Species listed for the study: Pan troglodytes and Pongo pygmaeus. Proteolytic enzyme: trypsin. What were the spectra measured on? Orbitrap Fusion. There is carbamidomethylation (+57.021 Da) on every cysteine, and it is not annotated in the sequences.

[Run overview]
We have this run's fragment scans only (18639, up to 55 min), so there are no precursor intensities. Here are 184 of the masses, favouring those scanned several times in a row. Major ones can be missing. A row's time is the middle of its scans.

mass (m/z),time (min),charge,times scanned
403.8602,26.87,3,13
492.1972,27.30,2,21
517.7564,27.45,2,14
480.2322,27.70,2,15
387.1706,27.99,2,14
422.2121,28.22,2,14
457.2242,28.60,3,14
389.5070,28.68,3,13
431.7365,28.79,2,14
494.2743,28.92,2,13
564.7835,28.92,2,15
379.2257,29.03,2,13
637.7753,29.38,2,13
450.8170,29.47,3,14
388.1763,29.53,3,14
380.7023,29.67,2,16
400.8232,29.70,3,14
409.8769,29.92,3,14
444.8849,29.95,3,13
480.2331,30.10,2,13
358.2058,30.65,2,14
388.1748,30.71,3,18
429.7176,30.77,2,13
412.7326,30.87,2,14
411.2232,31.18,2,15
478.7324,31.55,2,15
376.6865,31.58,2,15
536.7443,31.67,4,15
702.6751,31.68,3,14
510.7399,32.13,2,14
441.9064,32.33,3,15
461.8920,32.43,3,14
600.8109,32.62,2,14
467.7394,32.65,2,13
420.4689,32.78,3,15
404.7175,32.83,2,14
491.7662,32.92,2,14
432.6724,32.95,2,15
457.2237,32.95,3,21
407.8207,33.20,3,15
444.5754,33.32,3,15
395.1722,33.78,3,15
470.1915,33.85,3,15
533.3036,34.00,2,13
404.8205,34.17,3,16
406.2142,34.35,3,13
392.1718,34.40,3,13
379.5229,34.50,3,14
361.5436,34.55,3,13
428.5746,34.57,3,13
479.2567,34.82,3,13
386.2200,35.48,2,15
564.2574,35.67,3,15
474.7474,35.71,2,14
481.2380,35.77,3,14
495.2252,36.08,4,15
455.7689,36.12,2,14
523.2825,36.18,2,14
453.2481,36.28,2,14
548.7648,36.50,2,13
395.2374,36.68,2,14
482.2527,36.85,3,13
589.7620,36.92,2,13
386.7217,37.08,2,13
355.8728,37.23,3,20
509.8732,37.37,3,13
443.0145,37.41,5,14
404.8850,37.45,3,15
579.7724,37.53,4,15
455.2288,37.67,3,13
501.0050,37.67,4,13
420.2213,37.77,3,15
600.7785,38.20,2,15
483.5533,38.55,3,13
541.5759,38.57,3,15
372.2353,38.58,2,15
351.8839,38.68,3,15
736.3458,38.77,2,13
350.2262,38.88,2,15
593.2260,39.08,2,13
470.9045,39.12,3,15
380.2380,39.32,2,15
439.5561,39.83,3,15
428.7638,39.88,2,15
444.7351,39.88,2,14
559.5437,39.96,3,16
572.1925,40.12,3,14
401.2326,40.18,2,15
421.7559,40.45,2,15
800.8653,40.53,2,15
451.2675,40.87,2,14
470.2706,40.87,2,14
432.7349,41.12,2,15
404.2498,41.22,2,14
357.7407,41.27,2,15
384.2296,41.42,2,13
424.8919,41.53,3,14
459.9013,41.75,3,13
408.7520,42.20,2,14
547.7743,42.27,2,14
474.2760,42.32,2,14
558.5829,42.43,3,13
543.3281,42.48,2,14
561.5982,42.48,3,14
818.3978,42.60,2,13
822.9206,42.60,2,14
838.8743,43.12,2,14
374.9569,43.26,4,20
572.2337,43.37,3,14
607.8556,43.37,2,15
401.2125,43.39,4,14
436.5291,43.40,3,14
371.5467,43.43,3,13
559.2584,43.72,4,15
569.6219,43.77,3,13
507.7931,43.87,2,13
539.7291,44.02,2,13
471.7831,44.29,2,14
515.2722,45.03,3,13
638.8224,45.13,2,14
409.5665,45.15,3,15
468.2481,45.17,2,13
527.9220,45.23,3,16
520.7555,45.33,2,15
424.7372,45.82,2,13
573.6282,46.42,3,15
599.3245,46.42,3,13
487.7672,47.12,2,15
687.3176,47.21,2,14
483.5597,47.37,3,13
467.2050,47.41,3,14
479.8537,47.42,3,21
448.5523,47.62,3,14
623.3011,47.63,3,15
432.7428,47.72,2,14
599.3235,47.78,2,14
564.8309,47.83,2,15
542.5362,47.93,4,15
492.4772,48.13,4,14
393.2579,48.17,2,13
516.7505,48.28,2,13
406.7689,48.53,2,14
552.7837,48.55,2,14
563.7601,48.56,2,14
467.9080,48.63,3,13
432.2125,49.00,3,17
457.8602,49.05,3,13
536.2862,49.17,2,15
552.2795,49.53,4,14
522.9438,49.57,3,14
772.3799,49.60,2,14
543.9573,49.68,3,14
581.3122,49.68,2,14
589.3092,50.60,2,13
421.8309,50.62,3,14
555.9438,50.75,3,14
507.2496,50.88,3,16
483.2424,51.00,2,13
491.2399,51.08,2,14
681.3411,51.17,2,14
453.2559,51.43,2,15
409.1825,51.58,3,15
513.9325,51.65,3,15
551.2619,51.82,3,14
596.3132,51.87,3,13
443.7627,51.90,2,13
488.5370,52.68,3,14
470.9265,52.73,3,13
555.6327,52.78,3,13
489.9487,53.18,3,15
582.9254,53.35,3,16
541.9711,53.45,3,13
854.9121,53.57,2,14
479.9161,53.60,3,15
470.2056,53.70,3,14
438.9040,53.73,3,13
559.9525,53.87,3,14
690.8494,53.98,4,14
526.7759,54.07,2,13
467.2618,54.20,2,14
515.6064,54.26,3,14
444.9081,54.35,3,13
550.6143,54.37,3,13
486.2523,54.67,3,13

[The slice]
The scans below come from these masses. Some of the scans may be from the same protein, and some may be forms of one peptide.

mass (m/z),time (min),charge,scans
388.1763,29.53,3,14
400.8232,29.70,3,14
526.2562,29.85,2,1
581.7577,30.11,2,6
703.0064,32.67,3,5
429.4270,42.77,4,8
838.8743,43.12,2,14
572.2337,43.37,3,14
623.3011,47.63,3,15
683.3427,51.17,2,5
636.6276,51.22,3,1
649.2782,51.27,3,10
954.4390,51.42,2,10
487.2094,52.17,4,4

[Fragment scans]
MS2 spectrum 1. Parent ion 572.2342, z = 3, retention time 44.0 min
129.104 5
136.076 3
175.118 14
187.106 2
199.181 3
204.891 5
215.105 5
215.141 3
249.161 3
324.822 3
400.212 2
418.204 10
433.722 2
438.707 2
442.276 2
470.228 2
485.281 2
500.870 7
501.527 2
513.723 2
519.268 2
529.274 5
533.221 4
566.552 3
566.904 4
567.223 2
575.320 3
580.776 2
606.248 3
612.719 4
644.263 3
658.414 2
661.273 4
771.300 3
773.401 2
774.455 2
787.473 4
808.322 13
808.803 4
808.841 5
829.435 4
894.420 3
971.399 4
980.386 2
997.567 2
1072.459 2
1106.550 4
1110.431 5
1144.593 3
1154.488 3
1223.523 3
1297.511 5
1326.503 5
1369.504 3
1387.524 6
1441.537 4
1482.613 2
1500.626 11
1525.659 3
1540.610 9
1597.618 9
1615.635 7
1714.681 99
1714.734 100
Putative peptide: VDLYNPEGQQDQDR with a calcium ion in place of two protons (+37.947 Da) (unlocalised)
Reliability: 90%
Could also be: none found
Marked peaks: imm Y 136.076, y1 175.118, a2 187.106, b2 215.105, y3 418.204, y4 533.221, precursor-NH3^3+ 566.552, y5-NH3 644.263, y13^2+ 808.322, y9 1110.431, b11 1297.511, y11-H2O 1369.504, y11 1387.524, y12-H2O 1482.613, y12 1500.626, b13 1540.610, y13-H2O 1597.618, y13 1615.635

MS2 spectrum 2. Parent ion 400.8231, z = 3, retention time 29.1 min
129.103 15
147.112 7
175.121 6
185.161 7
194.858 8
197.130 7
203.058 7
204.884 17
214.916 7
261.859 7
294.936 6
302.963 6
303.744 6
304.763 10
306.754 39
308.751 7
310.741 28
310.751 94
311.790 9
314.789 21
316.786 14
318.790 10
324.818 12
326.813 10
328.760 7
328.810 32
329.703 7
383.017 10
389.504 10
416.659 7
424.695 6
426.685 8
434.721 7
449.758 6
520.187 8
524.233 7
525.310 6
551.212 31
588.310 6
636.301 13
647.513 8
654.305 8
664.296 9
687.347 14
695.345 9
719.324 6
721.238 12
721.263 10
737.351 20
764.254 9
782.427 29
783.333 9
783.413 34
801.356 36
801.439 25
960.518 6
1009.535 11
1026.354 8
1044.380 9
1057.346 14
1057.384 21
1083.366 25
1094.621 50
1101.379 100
Putative peptide: unknown

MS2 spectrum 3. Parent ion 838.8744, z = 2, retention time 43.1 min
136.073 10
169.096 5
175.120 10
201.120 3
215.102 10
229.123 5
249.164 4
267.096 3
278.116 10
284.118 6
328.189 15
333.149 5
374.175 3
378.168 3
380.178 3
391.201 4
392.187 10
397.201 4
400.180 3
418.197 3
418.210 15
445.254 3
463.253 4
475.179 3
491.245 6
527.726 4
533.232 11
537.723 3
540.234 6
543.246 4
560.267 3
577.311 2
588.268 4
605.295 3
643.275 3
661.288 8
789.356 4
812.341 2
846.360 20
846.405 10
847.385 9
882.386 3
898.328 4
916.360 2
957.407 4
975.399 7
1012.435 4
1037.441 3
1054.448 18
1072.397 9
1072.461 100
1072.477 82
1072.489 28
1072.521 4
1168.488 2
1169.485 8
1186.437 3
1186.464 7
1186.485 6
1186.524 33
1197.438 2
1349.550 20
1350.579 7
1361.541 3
Compared with scan 1, the neutral mass is about 37.95 Da lighter. Recurring here: that scan's b2, y1, y3 and y4. Moved by the same mass: scan 1's y9 to 1072.461, y11 to 1349.550.
Putative peptide: VDLYNPEGQQDQDR
Reliability: 99%
Could also be: none found
Marked peaks: y1 175.120, b2 215.102, b3 328.189, y3 418.210, a4 463.253, b4 491.245, y9-H2O^2+ 527.726, y4 533.232, b5-NH3 588.268, b5 605.295, y5-H2O 643.275, y5 661.288, y6 789.356, y7 846.360, y8-H2O 957.407, y8 975.399, y9-H2O 1054.448, y9 1072.461, y10-H2O 1168.488, y10-NH3 1169.485, y10 1186.524, y11 1349.550

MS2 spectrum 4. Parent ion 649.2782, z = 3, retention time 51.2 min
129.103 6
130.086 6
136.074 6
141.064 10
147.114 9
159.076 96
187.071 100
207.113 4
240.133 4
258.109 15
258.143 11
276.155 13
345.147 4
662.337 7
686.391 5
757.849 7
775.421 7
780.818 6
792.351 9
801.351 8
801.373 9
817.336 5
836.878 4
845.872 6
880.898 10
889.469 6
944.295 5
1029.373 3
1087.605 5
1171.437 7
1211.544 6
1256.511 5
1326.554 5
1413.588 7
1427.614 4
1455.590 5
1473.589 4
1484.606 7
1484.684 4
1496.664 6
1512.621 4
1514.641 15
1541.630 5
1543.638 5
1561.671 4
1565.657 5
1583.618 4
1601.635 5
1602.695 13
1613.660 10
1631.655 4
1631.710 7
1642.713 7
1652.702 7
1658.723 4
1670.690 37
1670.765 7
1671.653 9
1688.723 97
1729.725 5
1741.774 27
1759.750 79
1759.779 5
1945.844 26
Putative peptide: DAASSSSEGNLNLGSLEEK, carrying a calcium ion in place of two protons (+37.947 Da) at an undetermined site
Reliability: 90%
Could also be: none found
Marked peaks: y1-H2O 129.103, y1-NH3 130.086, y1 147.114, a2 159.076, b2 187.071, b3 258.109, y2-H2O 258.143, y2 276.155, y6 662.337, y14^2+ 757.849, y7 775.421, y15-H2O^2+ 792.351, y15^2+ 801.351, y8 889.469, b10 944.295, b12 1171.437, y13 1427.614, y14-H2O 1496.664, y14 1514.641, b16 1541.630, b17-H2O 1652.702, b17 1670.690, y16 1688.723, y17-H2O 1741.774, y17 1759.779, precursor 1945.844

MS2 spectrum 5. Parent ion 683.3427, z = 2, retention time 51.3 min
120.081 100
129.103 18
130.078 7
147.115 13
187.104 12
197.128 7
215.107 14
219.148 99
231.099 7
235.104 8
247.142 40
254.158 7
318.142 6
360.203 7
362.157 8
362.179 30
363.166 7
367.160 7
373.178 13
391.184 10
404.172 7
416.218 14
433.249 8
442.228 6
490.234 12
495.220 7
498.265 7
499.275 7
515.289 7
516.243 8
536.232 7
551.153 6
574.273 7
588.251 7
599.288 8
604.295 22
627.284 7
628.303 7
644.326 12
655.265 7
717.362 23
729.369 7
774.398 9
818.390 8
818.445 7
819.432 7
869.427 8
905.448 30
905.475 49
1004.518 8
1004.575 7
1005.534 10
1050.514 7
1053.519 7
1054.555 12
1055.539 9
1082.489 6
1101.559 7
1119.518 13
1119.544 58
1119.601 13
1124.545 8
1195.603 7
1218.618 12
Putative peptide: FVDVSTLNVEDK
Reliability: 99%
Could also be: none found
Marked peaks: imm F 120.081, y1-H2O 129.103, y1 147.115, a2 219.148, b2 247.142, y3-H2O 373.178, y3 391.184, y5 604.295, y6 717.362, y8 905.448, y9 1004.518, y10-H2O 1101.559, y10 1119.544, y11 1218.618

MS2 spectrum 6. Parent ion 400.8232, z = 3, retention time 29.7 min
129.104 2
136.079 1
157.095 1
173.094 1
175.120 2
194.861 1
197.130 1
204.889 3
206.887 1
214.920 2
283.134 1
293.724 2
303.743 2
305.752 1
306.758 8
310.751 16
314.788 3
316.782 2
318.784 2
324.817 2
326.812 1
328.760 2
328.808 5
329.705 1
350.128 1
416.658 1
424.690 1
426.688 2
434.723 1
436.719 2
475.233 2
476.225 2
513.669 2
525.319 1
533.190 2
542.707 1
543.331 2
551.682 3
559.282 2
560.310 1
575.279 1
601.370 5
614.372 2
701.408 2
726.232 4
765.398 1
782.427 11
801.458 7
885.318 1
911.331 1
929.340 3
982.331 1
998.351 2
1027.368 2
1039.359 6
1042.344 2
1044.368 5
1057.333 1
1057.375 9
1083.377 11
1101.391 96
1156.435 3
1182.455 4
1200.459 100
Putative peptide: VGDTEGEYHR with a calcium ion in place of two protons (+37.947 Da); the site is not settled
Reliability: 85%
Could also be: none found
Marked peaks: a2 129.104, b2 157.095, y1 175.120, y5^2+ 350.128, y3 475.233, b9^2+ 513.669, b7 726.232, y7-H2O 911.331, y7 929.340, y8 1044.368, y9-H2O 1083.377, y9 1101.391, precursor 1200.459

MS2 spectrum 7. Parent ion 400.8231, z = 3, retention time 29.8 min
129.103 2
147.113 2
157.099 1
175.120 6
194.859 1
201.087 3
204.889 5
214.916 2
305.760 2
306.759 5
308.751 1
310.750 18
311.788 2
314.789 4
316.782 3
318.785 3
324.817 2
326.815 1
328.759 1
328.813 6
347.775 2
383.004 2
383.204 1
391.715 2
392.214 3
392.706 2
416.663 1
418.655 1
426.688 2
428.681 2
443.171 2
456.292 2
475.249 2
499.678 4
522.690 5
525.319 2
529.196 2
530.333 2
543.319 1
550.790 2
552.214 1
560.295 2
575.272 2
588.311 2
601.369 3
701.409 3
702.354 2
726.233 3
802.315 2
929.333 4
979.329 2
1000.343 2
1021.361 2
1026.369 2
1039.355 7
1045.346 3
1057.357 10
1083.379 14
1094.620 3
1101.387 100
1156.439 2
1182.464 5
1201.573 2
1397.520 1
The same precursor as scan 6 and at about the same time. A modification may sit on another residue here, which would move the fragments between the two sites. The peaks in common include scan 6's b2, b7, y1, y7 and y9.
Putative peptide: VGDTEGEYHR with a calcium ion in place of two protons (+37.947 Da); the site is not settled
Reliability: 65%
Could also be: none found
Marked peaks: a2 129.103, b2 157.099, y1 175.120, y3 475.249, y8^2+ 522.690, b7 726.233, y7 929.333, y8-H2O 1026.369, y9-H2O 1083.379, y9 1101.387

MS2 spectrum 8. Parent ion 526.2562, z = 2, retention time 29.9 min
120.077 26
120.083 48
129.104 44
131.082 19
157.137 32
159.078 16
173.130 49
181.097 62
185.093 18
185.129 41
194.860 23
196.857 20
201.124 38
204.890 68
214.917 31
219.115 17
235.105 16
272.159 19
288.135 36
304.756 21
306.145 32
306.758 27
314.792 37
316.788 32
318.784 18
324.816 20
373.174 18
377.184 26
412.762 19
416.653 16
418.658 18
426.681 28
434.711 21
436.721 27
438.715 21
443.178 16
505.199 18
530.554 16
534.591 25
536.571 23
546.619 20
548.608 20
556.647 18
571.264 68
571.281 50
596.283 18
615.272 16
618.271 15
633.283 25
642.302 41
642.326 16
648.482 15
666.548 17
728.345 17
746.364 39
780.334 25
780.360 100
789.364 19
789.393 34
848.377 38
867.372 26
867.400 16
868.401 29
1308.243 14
Putative peptide: no peptide assigned

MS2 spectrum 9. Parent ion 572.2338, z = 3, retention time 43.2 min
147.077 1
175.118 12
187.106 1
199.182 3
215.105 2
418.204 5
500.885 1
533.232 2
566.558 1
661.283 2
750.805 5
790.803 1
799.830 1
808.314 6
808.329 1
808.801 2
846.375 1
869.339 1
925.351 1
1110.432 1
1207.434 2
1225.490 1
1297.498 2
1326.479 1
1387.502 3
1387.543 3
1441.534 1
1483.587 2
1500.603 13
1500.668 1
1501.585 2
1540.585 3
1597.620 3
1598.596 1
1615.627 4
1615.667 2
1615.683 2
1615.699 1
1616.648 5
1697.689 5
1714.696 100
Same precursor as scan 1. Shared peaks include scan 1's y1, y3, y4, y9, y11, y12, y13 and y13^2+.
Putative peptide: VDLYNPEGQQDQDR + a calcium ion in place of two protons (+37.947 Da) (site open)
Reliability: 90%
Could also be: none found
Marked peaks: y1 175.118, a2 187.106, b2 215.105, y3 418.204, y4 533.232, precursor-NH3^3+ 566.558, y5 661.283, y12^2+ 750.805, y13^2+ 808.314, y7 846.375, b7 869.339, y9 1110.432, y10-NH3 1207.434, b11 1297.498, y11 1387.502, y12-NH3 1483.587, y12 1500.603, b13 1540.585, y13-H2O 1597.620, y13-NH3 1598.596, y13 1615.627, precursor 1714.696

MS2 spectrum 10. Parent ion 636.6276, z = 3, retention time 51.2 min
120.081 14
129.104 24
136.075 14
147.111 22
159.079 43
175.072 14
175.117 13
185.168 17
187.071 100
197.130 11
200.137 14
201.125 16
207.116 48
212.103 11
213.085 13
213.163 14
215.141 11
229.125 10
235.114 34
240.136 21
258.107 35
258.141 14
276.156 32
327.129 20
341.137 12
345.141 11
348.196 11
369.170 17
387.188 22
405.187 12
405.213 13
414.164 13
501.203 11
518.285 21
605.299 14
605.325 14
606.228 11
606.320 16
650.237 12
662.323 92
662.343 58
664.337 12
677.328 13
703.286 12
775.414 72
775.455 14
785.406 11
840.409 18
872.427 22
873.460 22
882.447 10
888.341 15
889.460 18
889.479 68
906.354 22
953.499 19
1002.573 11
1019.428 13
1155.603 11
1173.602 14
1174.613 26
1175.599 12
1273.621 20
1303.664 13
Relative to scan 4, the neutral mass is about 37.95 Da lighter. The peaks in common include that scan's b2, b3, y1, y2, y6, y7 and y8. Shifted by that mass: scan 4's b10 to 906.354.
Putative peptide: DAASSSSEGNLNLGSLEEK
Reliability: 99%
Could also be: none found
Marked peaks: y1 147.111, a2 159.079, int SS 175.072, b2 187.071, int SL 201.125, b3 258.107, y2-H2O 258.141, y2 276.156, b4-H2O 327.129, b4 345.141, y3-H2O 387.188, b5-H2O 414.164, b6-H2O 501.203, y4 518.285, y5 605.325, b7 606.228, y6 662.343, y7 775.414, y8-NH3 872.427, b10-H2O 888.341, y8 889.460, b10 906.354, b11 1019.428, y11-H2O 1155.603, y11 1173.602

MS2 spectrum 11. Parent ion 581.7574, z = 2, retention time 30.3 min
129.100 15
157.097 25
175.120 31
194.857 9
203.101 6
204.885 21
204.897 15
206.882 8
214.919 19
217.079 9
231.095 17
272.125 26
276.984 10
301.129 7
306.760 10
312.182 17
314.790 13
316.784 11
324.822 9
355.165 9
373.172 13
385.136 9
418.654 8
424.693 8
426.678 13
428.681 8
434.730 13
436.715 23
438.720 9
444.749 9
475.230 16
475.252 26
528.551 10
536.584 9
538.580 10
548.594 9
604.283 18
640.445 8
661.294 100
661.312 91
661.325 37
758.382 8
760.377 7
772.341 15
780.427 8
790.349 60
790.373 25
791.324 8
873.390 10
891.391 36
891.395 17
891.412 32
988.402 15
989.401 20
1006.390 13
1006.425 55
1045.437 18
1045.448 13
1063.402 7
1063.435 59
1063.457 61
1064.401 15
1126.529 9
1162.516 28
Relative to scan 6, this peptide measures about 37.95 Da lighter. Shared peaks include that scan's b2 and y1. Moved by the same mass: that scan's y7 to 891.395, y8 to 1006.425, y9 to 1063.435.
Putative peptide: VGDTEGEYHR
Reliability: 99%
Could also be: none found
Marked peaks: b2 157.097, y1 175.120, b3 272.125, y2 312.182, b4-H2O 355.165, b4 373.172, y4 604.283, y5 661.312, y6-H2O 772.341, y6 790.349, y7-H2O 873.390, y7 891.395, b9 988.402, y8-NH3 989.401, y8 1006.425, y9-H2O 1045.437, y9 1063.435, precursor 1162.516

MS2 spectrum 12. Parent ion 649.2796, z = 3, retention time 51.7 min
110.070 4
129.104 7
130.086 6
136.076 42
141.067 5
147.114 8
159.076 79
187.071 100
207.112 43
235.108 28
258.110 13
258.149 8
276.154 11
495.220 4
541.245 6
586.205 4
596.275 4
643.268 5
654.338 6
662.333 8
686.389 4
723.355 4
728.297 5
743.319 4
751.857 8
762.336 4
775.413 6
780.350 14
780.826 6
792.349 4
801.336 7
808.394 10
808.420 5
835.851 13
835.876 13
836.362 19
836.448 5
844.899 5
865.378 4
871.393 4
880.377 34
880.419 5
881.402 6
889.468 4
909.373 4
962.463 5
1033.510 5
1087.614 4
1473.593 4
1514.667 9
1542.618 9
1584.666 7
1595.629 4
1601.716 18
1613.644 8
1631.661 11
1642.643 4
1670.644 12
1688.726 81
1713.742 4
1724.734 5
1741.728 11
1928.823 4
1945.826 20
Same precursor as scan 4. The peaks in common include that scan's y1, y2, y6, y7, y8, y14, y15^2+ and y16.
Putative peptide: DAASSSSEGNLNLGSLEEK + a calcium ion in place of two protons (+37.947 Da) (site open)
Reliability: 90%
Could also be: none found
Marked peaks: y1-H2O 129.104, y1-NH3 130.086, y1 147.114, a2 159.076, b2 187.071, b3 258.110, y2-H2O 258.149, y2 276.154, precursor-H2O^3+ 643.268, y6 662.333, y7 775.413, y15-H2O^2+ 792.349, y15^2+ 801.336, y16-H2O^2+ 835.851, y16-NH3^2+ 836.362, y17-H2O^2+ 871.393, y17^2+ 880.377, y8 889.468, y14 1514.667, y15-NH3 1584.666, y15 1601.716, y16 1688.726, y17-H2O 1741.728, precursor 1945.826

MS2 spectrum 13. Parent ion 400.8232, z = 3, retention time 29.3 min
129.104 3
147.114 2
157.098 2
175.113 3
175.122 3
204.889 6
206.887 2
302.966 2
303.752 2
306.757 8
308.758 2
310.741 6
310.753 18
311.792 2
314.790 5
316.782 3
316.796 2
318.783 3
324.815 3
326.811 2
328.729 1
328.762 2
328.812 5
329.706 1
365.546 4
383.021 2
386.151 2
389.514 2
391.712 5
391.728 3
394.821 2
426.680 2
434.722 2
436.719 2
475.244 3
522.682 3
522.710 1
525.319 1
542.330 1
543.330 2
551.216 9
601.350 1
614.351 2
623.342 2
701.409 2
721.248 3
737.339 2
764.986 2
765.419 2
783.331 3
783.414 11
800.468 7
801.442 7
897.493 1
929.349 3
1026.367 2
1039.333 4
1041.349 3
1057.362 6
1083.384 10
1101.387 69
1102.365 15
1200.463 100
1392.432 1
The same precursor as scan 6 and at about the same time. A modification may sit on another residue here, which would move the fragments between the two sites. The peaks in common include scan 6's b2, y1, y3, y7 and y9.
Putative peptide: VGDTEGEYHR + a calcium ion in place of two protons (+37.947 Da) (site open)
Reliability: 80%
Could also be: none found
Marked peaks: a2 129.104, b2 157.098, y1 175.122, precursor-H2O^3+ 394.821, y3 475.244, y8^2+ 522.682, y7 929.349, b9 1026.367, y9-H2O 1083.384, y9 1101.387, precursor 1200.463

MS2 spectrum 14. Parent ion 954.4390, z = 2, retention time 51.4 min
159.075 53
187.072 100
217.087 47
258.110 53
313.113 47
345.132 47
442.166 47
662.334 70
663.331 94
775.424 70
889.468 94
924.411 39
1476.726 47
The same neutral mass as scan 10, at another charge and at about the same time. Shared peaks include scan 10's b2, b3, y6, y7 and y8.
Putative peptide: DAASSSSEGNLNLGSLEEK
Reliability: 90%
Could also be: none found
Marked peaks: a2 159.075, b2 187.072, b3 258.110, y6 662.334, y7 775.424, y8 889.468, y14 1476.726

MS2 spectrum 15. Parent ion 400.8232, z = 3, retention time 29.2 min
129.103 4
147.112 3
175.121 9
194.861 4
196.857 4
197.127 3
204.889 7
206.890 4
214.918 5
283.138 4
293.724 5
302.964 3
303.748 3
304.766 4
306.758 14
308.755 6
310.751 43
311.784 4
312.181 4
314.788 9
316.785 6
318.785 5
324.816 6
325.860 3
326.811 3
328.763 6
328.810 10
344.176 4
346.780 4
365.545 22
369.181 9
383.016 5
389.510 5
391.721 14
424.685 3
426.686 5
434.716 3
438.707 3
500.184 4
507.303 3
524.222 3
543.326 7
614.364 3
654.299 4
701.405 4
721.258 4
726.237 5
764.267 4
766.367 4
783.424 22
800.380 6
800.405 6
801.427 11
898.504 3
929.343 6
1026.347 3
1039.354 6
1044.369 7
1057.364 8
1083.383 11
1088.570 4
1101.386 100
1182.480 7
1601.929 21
The same precursor as scan 6. The peaks in common include scan 6's b7, y1, y7, y8 and y9.
Putative peptide: VGDTEGEYHR, carrying a calcium ion in place of two protons (+37.947 Da) at an undetermined site
Reliability: 85%
Could also be: none found
Marked peaks: a2 129.103, y1 175.121, y2 312.181, b7 726.237, y7 929.343, b9 1026.347, y8 1044.369, y9-H2O 1083.383, y9 1101.386

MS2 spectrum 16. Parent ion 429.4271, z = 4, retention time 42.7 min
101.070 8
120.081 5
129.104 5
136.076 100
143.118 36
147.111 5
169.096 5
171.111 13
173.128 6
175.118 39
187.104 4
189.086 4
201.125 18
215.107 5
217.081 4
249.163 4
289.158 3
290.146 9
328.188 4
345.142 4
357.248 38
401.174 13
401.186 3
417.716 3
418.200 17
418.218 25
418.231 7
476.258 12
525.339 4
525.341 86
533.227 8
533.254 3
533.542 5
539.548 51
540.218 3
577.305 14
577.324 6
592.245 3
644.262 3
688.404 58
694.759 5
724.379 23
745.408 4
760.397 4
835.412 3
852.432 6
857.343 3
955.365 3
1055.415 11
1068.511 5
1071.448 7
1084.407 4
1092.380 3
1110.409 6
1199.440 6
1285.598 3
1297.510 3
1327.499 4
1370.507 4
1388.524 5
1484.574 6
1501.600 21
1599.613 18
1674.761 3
Putative peptide: VDLYNPEGQQDQDR and a potassium ion in place of a proton (+37.956 Da), position not fixed by the fragments
Reliability: 40%
Could also be: none found
Marked peaks: imm Q 101.070, imm Y 136.076, y1 175.118, y2 290.146, b3 328.188, y3-NH3 401.174, y3 418.200, y4 533.227, y5-NH3 644.262, y9 1110.409, b11 1297.510, y11-NH3 1370.507

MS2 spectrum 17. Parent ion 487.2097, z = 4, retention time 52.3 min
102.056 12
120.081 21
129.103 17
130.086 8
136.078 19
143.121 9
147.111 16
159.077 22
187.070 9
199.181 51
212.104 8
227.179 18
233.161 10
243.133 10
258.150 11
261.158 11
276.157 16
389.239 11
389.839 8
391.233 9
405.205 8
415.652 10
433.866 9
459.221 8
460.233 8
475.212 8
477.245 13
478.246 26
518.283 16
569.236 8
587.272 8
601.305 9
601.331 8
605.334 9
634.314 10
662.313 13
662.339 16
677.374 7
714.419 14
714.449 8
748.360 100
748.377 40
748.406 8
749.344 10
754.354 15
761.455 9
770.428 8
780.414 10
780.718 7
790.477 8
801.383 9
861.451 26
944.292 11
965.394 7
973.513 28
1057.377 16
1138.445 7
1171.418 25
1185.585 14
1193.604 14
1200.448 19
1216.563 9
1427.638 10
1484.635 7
The same neutral mass as scan 4, in a different charge state. Recurring here: that scan's b2, b10, b12, y1, y2, y6 and y13.
Putative peptide: DAASSSSEGNLNLGSLEEK + a calcium ion in place of two protons (+37.947 Da) (site open)
Reliability: 90%
Could also be: none found
Marked peaks: imm E 102.056, y1-H2O 129.103, y1-NH3 130.086, y1 147.111, a2 159.077, b2 187.070, y2-H2O 258.150, y2 276.157, y3 405.205, y4 518.283, y6 662.339, b10 944.292, b11 1057.377, b12 1171.418, y13 1427.638

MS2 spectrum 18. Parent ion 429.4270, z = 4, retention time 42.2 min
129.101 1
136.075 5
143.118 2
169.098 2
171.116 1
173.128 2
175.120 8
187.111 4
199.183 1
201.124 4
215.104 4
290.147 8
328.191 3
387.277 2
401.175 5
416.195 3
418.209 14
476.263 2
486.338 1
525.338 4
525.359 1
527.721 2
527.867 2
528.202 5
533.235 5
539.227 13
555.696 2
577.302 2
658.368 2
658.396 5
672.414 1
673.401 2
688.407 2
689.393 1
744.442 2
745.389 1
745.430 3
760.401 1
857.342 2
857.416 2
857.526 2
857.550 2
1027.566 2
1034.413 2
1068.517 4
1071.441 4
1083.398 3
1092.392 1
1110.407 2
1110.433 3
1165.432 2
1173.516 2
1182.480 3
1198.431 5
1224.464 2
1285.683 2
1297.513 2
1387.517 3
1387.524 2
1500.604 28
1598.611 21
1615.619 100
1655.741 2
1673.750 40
Same neutral mass as scan 9, in a different charge state. Recurring here: that scan's b11, y1, y3, y4, y9, y11, y12 and y13.
Putative peptide: VDLYNPEGQQDQDR + a calcium ion in place of two protons (+37.947 Da) (site open)
Reliability: 90%
Could also be: none found
Marked peaks: imm Y 136.075, y1 175.120, a2 187.111, b2 215.104, y2 290.147, b3 328.191, y3-NH3 401.175, y3 418.209, y4 533.235, y9-H2O 1092.392, y9 1110.407, b10-NH3 1165.432, b10 1182.480, y10 1224.464, b11 1297.513, y11 1387.517, y12 1500.604, y13-NH3 1598.611, y13 1615.619

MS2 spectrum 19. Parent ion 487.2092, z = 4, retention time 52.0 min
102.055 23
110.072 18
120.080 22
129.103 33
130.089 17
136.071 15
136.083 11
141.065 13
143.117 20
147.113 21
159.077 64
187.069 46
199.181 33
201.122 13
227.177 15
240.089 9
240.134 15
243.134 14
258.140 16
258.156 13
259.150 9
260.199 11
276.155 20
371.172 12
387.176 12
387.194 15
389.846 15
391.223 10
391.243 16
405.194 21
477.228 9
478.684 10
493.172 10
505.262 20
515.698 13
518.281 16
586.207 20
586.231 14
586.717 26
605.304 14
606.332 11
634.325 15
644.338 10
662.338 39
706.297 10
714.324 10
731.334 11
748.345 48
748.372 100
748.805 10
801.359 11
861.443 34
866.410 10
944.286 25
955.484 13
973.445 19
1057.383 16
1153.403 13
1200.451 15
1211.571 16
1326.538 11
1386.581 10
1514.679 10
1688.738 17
Same precursor as scan 17 and at about the same time. Shared peaks include scan 17's b2, b10, b11, y1, y2, y4 and y6.
Putative peptide: DAASSSSEGNLNLGSLEEK plus a calcium ion in place of two protons (+37.947 Da), site not determined
Reliability: 90%
Could also be: none found
Marked peaks: imm E 102.055, y1-H2O 129.103, y1-NH3 130.089, y1 147.113, a2 159.077, b2 187.069, y2 276.155, y3-H2O 387.194, y3 405.194, y4 518.281, y5 605.304, y6 662.338, y13^2+ 714.324, y15^2+ 801.359, b10 944.286, b11 1057.383, b12-H2O 1153.403, y14 1514.679, y16 1688.738

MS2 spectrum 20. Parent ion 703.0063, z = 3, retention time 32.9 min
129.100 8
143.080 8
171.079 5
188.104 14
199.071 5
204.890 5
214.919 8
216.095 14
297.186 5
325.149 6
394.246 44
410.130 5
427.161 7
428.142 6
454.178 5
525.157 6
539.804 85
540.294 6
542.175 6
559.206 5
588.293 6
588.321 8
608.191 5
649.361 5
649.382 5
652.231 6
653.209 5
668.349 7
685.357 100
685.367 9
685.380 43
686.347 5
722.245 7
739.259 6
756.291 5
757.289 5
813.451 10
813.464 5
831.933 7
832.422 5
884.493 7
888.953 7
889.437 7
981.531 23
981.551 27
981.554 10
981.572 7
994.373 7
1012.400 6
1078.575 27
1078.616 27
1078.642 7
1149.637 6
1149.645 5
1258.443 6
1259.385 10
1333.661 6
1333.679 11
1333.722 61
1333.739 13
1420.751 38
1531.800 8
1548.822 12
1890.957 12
Putative peptide: NTN(+0.98)NNQSPSAPPAKPPSTQR
Reliability: 75%
Could also be: NTNN(+0.98)NQSPSAPPAKPPSTQR, probability 15%
The site of the modification is ambiguous.
Marked peaks, taking the likeliest candidate: a2 188.104, b2-NH3 199.071, b2 216.095, int PPAK 394.246, b4-H2O 427.161, b4-NH3 428.142, y10^2+ 539.804, b5-NH3 542.175, b5 559.206, y5 588.321, y6-NH3 668.349, y6 685.367, b7-H2O 756.291, b7-NH3 757.289, y7 813.464, y16^2+ 831.933, y8 884.493, y17^2+ 888.953, y9 981.551, b10-NH3 1012.400, y10 1078.616, y11 1149.637, y13 1333.722, y14 1420.751, y15-NH3 1531.800, y15 1548.822

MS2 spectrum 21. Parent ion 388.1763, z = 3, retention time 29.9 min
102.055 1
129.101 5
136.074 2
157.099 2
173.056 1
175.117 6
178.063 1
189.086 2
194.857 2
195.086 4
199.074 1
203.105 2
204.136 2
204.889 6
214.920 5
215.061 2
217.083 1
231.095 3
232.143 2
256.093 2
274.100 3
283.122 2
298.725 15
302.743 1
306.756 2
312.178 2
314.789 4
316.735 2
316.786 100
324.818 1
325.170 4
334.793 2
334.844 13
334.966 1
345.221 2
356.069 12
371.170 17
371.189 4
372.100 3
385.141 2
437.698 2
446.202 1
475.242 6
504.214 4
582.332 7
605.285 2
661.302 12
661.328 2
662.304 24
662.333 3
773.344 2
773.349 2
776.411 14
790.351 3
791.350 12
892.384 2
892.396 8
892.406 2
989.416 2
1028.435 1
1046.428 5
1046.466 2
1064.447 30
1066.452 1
Same neutral mass as scan 11, in a different charge state and at about the same time. Shared peaks include that scan's b2, y1, y2, y5 and y6.
Putative peptide: VGDTEGEYHR
Reliability: 90%
Could also be: none found
Marked peaks: imm E 102.055, a2 129.101, imm Y 136.074, b2 157.099, y1 175.117, y2 312.178, y7^2+ 446.202, y3 475.242, y5 661.302, y6 790.351, y8-NH3 989.416, y9-NH3 1046.428

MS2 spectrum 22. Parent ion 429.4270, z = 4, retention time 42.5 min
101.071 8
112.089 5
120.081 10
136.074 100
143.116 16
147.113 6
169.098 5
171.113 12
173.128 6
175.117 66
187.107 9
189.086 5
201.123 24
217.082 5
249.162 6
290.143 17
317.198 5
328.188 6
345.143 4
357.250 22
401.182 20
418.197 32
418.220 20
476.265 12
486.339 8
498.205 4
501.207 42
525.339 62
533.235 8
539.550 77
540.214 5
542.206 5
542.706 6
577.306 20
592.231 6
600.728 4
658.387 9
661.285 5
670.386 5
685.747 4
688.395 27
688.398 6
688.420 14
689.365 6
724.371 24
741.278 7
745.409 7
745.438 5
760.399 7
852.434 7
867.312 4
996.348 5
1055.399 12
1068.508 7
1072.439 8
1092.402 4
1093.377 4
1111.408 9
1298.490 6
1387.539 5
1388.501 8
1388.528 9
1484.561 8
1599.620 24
Putative peptide: VDLYNPEGQQDQDR plus a calcium ion in place of two protons (+37.947 Da), site not determined
Reliability: 40%
Could also be: none found
Marked peaks: imm Q 101.071, imm Y 136.074, y1 175.117, a2 187.107, y2 290.143, b3 328.188, y3-NH3 401.182, y3 418.197, y4 533.235, y5 661.285, y11-NH3^2+ 685.747, y8-NH3 996.348, y9-H2O 1092.402, y9-NH3 1093.377, y11 1387.539

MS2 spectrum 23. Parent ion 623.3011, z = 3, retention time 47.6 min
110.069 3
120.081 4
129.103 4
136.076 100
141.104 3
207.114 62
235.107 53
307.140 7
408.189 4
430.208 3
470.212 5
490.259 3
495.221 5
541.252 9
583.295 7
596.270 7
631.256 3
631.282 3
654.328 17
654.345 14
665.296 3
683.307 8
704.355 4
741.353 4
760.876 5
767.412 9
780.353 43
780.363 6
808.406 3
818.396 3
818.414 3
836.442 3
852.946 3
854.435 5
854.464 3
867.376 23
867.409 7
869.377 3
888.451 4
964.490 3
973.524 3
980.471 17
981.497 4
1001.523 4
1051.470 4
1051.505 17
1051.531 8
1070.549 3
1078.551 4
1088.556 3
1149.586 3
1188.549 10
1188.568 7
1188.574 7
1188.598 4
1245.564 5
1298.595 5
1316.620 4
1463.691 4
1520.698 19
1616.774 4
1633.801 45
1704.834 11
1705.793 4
Putative peptide: YALGFQHALSPSTSTCK
Reliability: 99%
Could also be: none found
Marked peaks: imm H 110.069, imm F 120.081, y1-H2O 129.103, imm Y 136.076, a2 207.114, b2 235.107, y2 307.140, y3 408.189, int GFQH 470.212, y4 495.221, y5 596.270, y6-H2O 665.296, y6 683.307, y7 780.353, y15-H2O^2+ 808.406, y8 867.376, a9 973.524, y9 980.471, b9 1001.523, y10 1051.505, b10-H2O 1070.549, b10 1088.556, y11 1188.568, y12-H2O 1298.595, y12 1316.620, y13 1463.691, y14 1520.698, y15-NH3 1616.774, y15 1633.801, y16 1704.834

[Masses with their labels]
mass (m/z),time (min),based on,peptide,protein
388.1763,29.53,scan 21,VGDTEGEYHR,AKAP4 isoform 1 (A0A2J8JH75)
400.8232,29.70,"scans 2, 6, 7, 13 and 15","VGDTEGEYHR and a calcium ion in place of two protons (+37.947 Da), position not fixed by the fragments",AKAP4 isoform 1 (A0A2J8JH75)
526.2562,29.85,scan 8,unknown,-
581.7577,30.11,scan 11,VGDTEGEYHR,AKAP4 isoform 1 (A0A2J8JH75)
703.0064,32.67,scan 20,NTN(+0.98)NNQSPSAPPAKPPSTQR (site uncertain),AKAP4 isoform 1 (A0A2J8JH75)
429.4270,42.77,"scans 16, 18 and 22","VDLYNPEGQQDQDR and a calcium ion in place of two protons (+37.947 Da), position not fixed by the fragments",AKAP4 isoform 1 (A0A2J8JH75)
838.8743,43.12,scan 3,VDLYNPEGQQDQDR,AKAP4 isoform 1 (A0A2J8JH75)
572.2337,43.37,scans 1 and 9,VDLYNPEGQQDQDR with a calcium ion in place of two protons (+37.947 Da) (unlocalised),AKAP4 isoform 1 (A0A2J8JH75)
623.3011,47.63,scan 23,YALGFQHALSPSTSTCK,AKAP4 isoform 1 (A0A2J8JH75)
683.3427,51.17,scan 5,FVDVSTLNVEDK,AKAP4 isoform 1 (A0A2J8JH75)
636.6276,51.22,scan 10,DAASSSSEGNLNLGSLEEK,AKAP4 isoform 1 (A0A2J8JH75)
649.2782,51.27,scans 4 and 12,DAASSSSEGNLNLGSLEEK with a calcium ion in place of two protons (+37.947 Da); the site is not settled,AKAP4 isoform 1 (A0A2J8JH75)
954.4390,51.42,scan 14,DAASSSSEGNLNLGSLEEK,AKAP4 isoform 1 (A0A2J8JH75)
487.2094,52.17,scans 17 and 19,DAASSSSEGNLNLGSLEEK with a calcium ion in place of two protons (+37.947 Da); the site is not settled,AKAP4 isoform 1 (A0A2J8JH75)

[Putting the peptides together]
- Scans 1, 3, 4, 5, 6, 9, 10, 11, 12, 14, 15, 17, 18, 19, 20, 21 and 23: 6 peptides of AKAP4 isoform 1 (CK820_G0047716, A0A2J8JH75). These scans cover residues 26-39, 44-55, 59-77, 121-137, 140-149 and 184-203 of its 854 residues. Scans 7, 13, 16 and 22 may belong here too.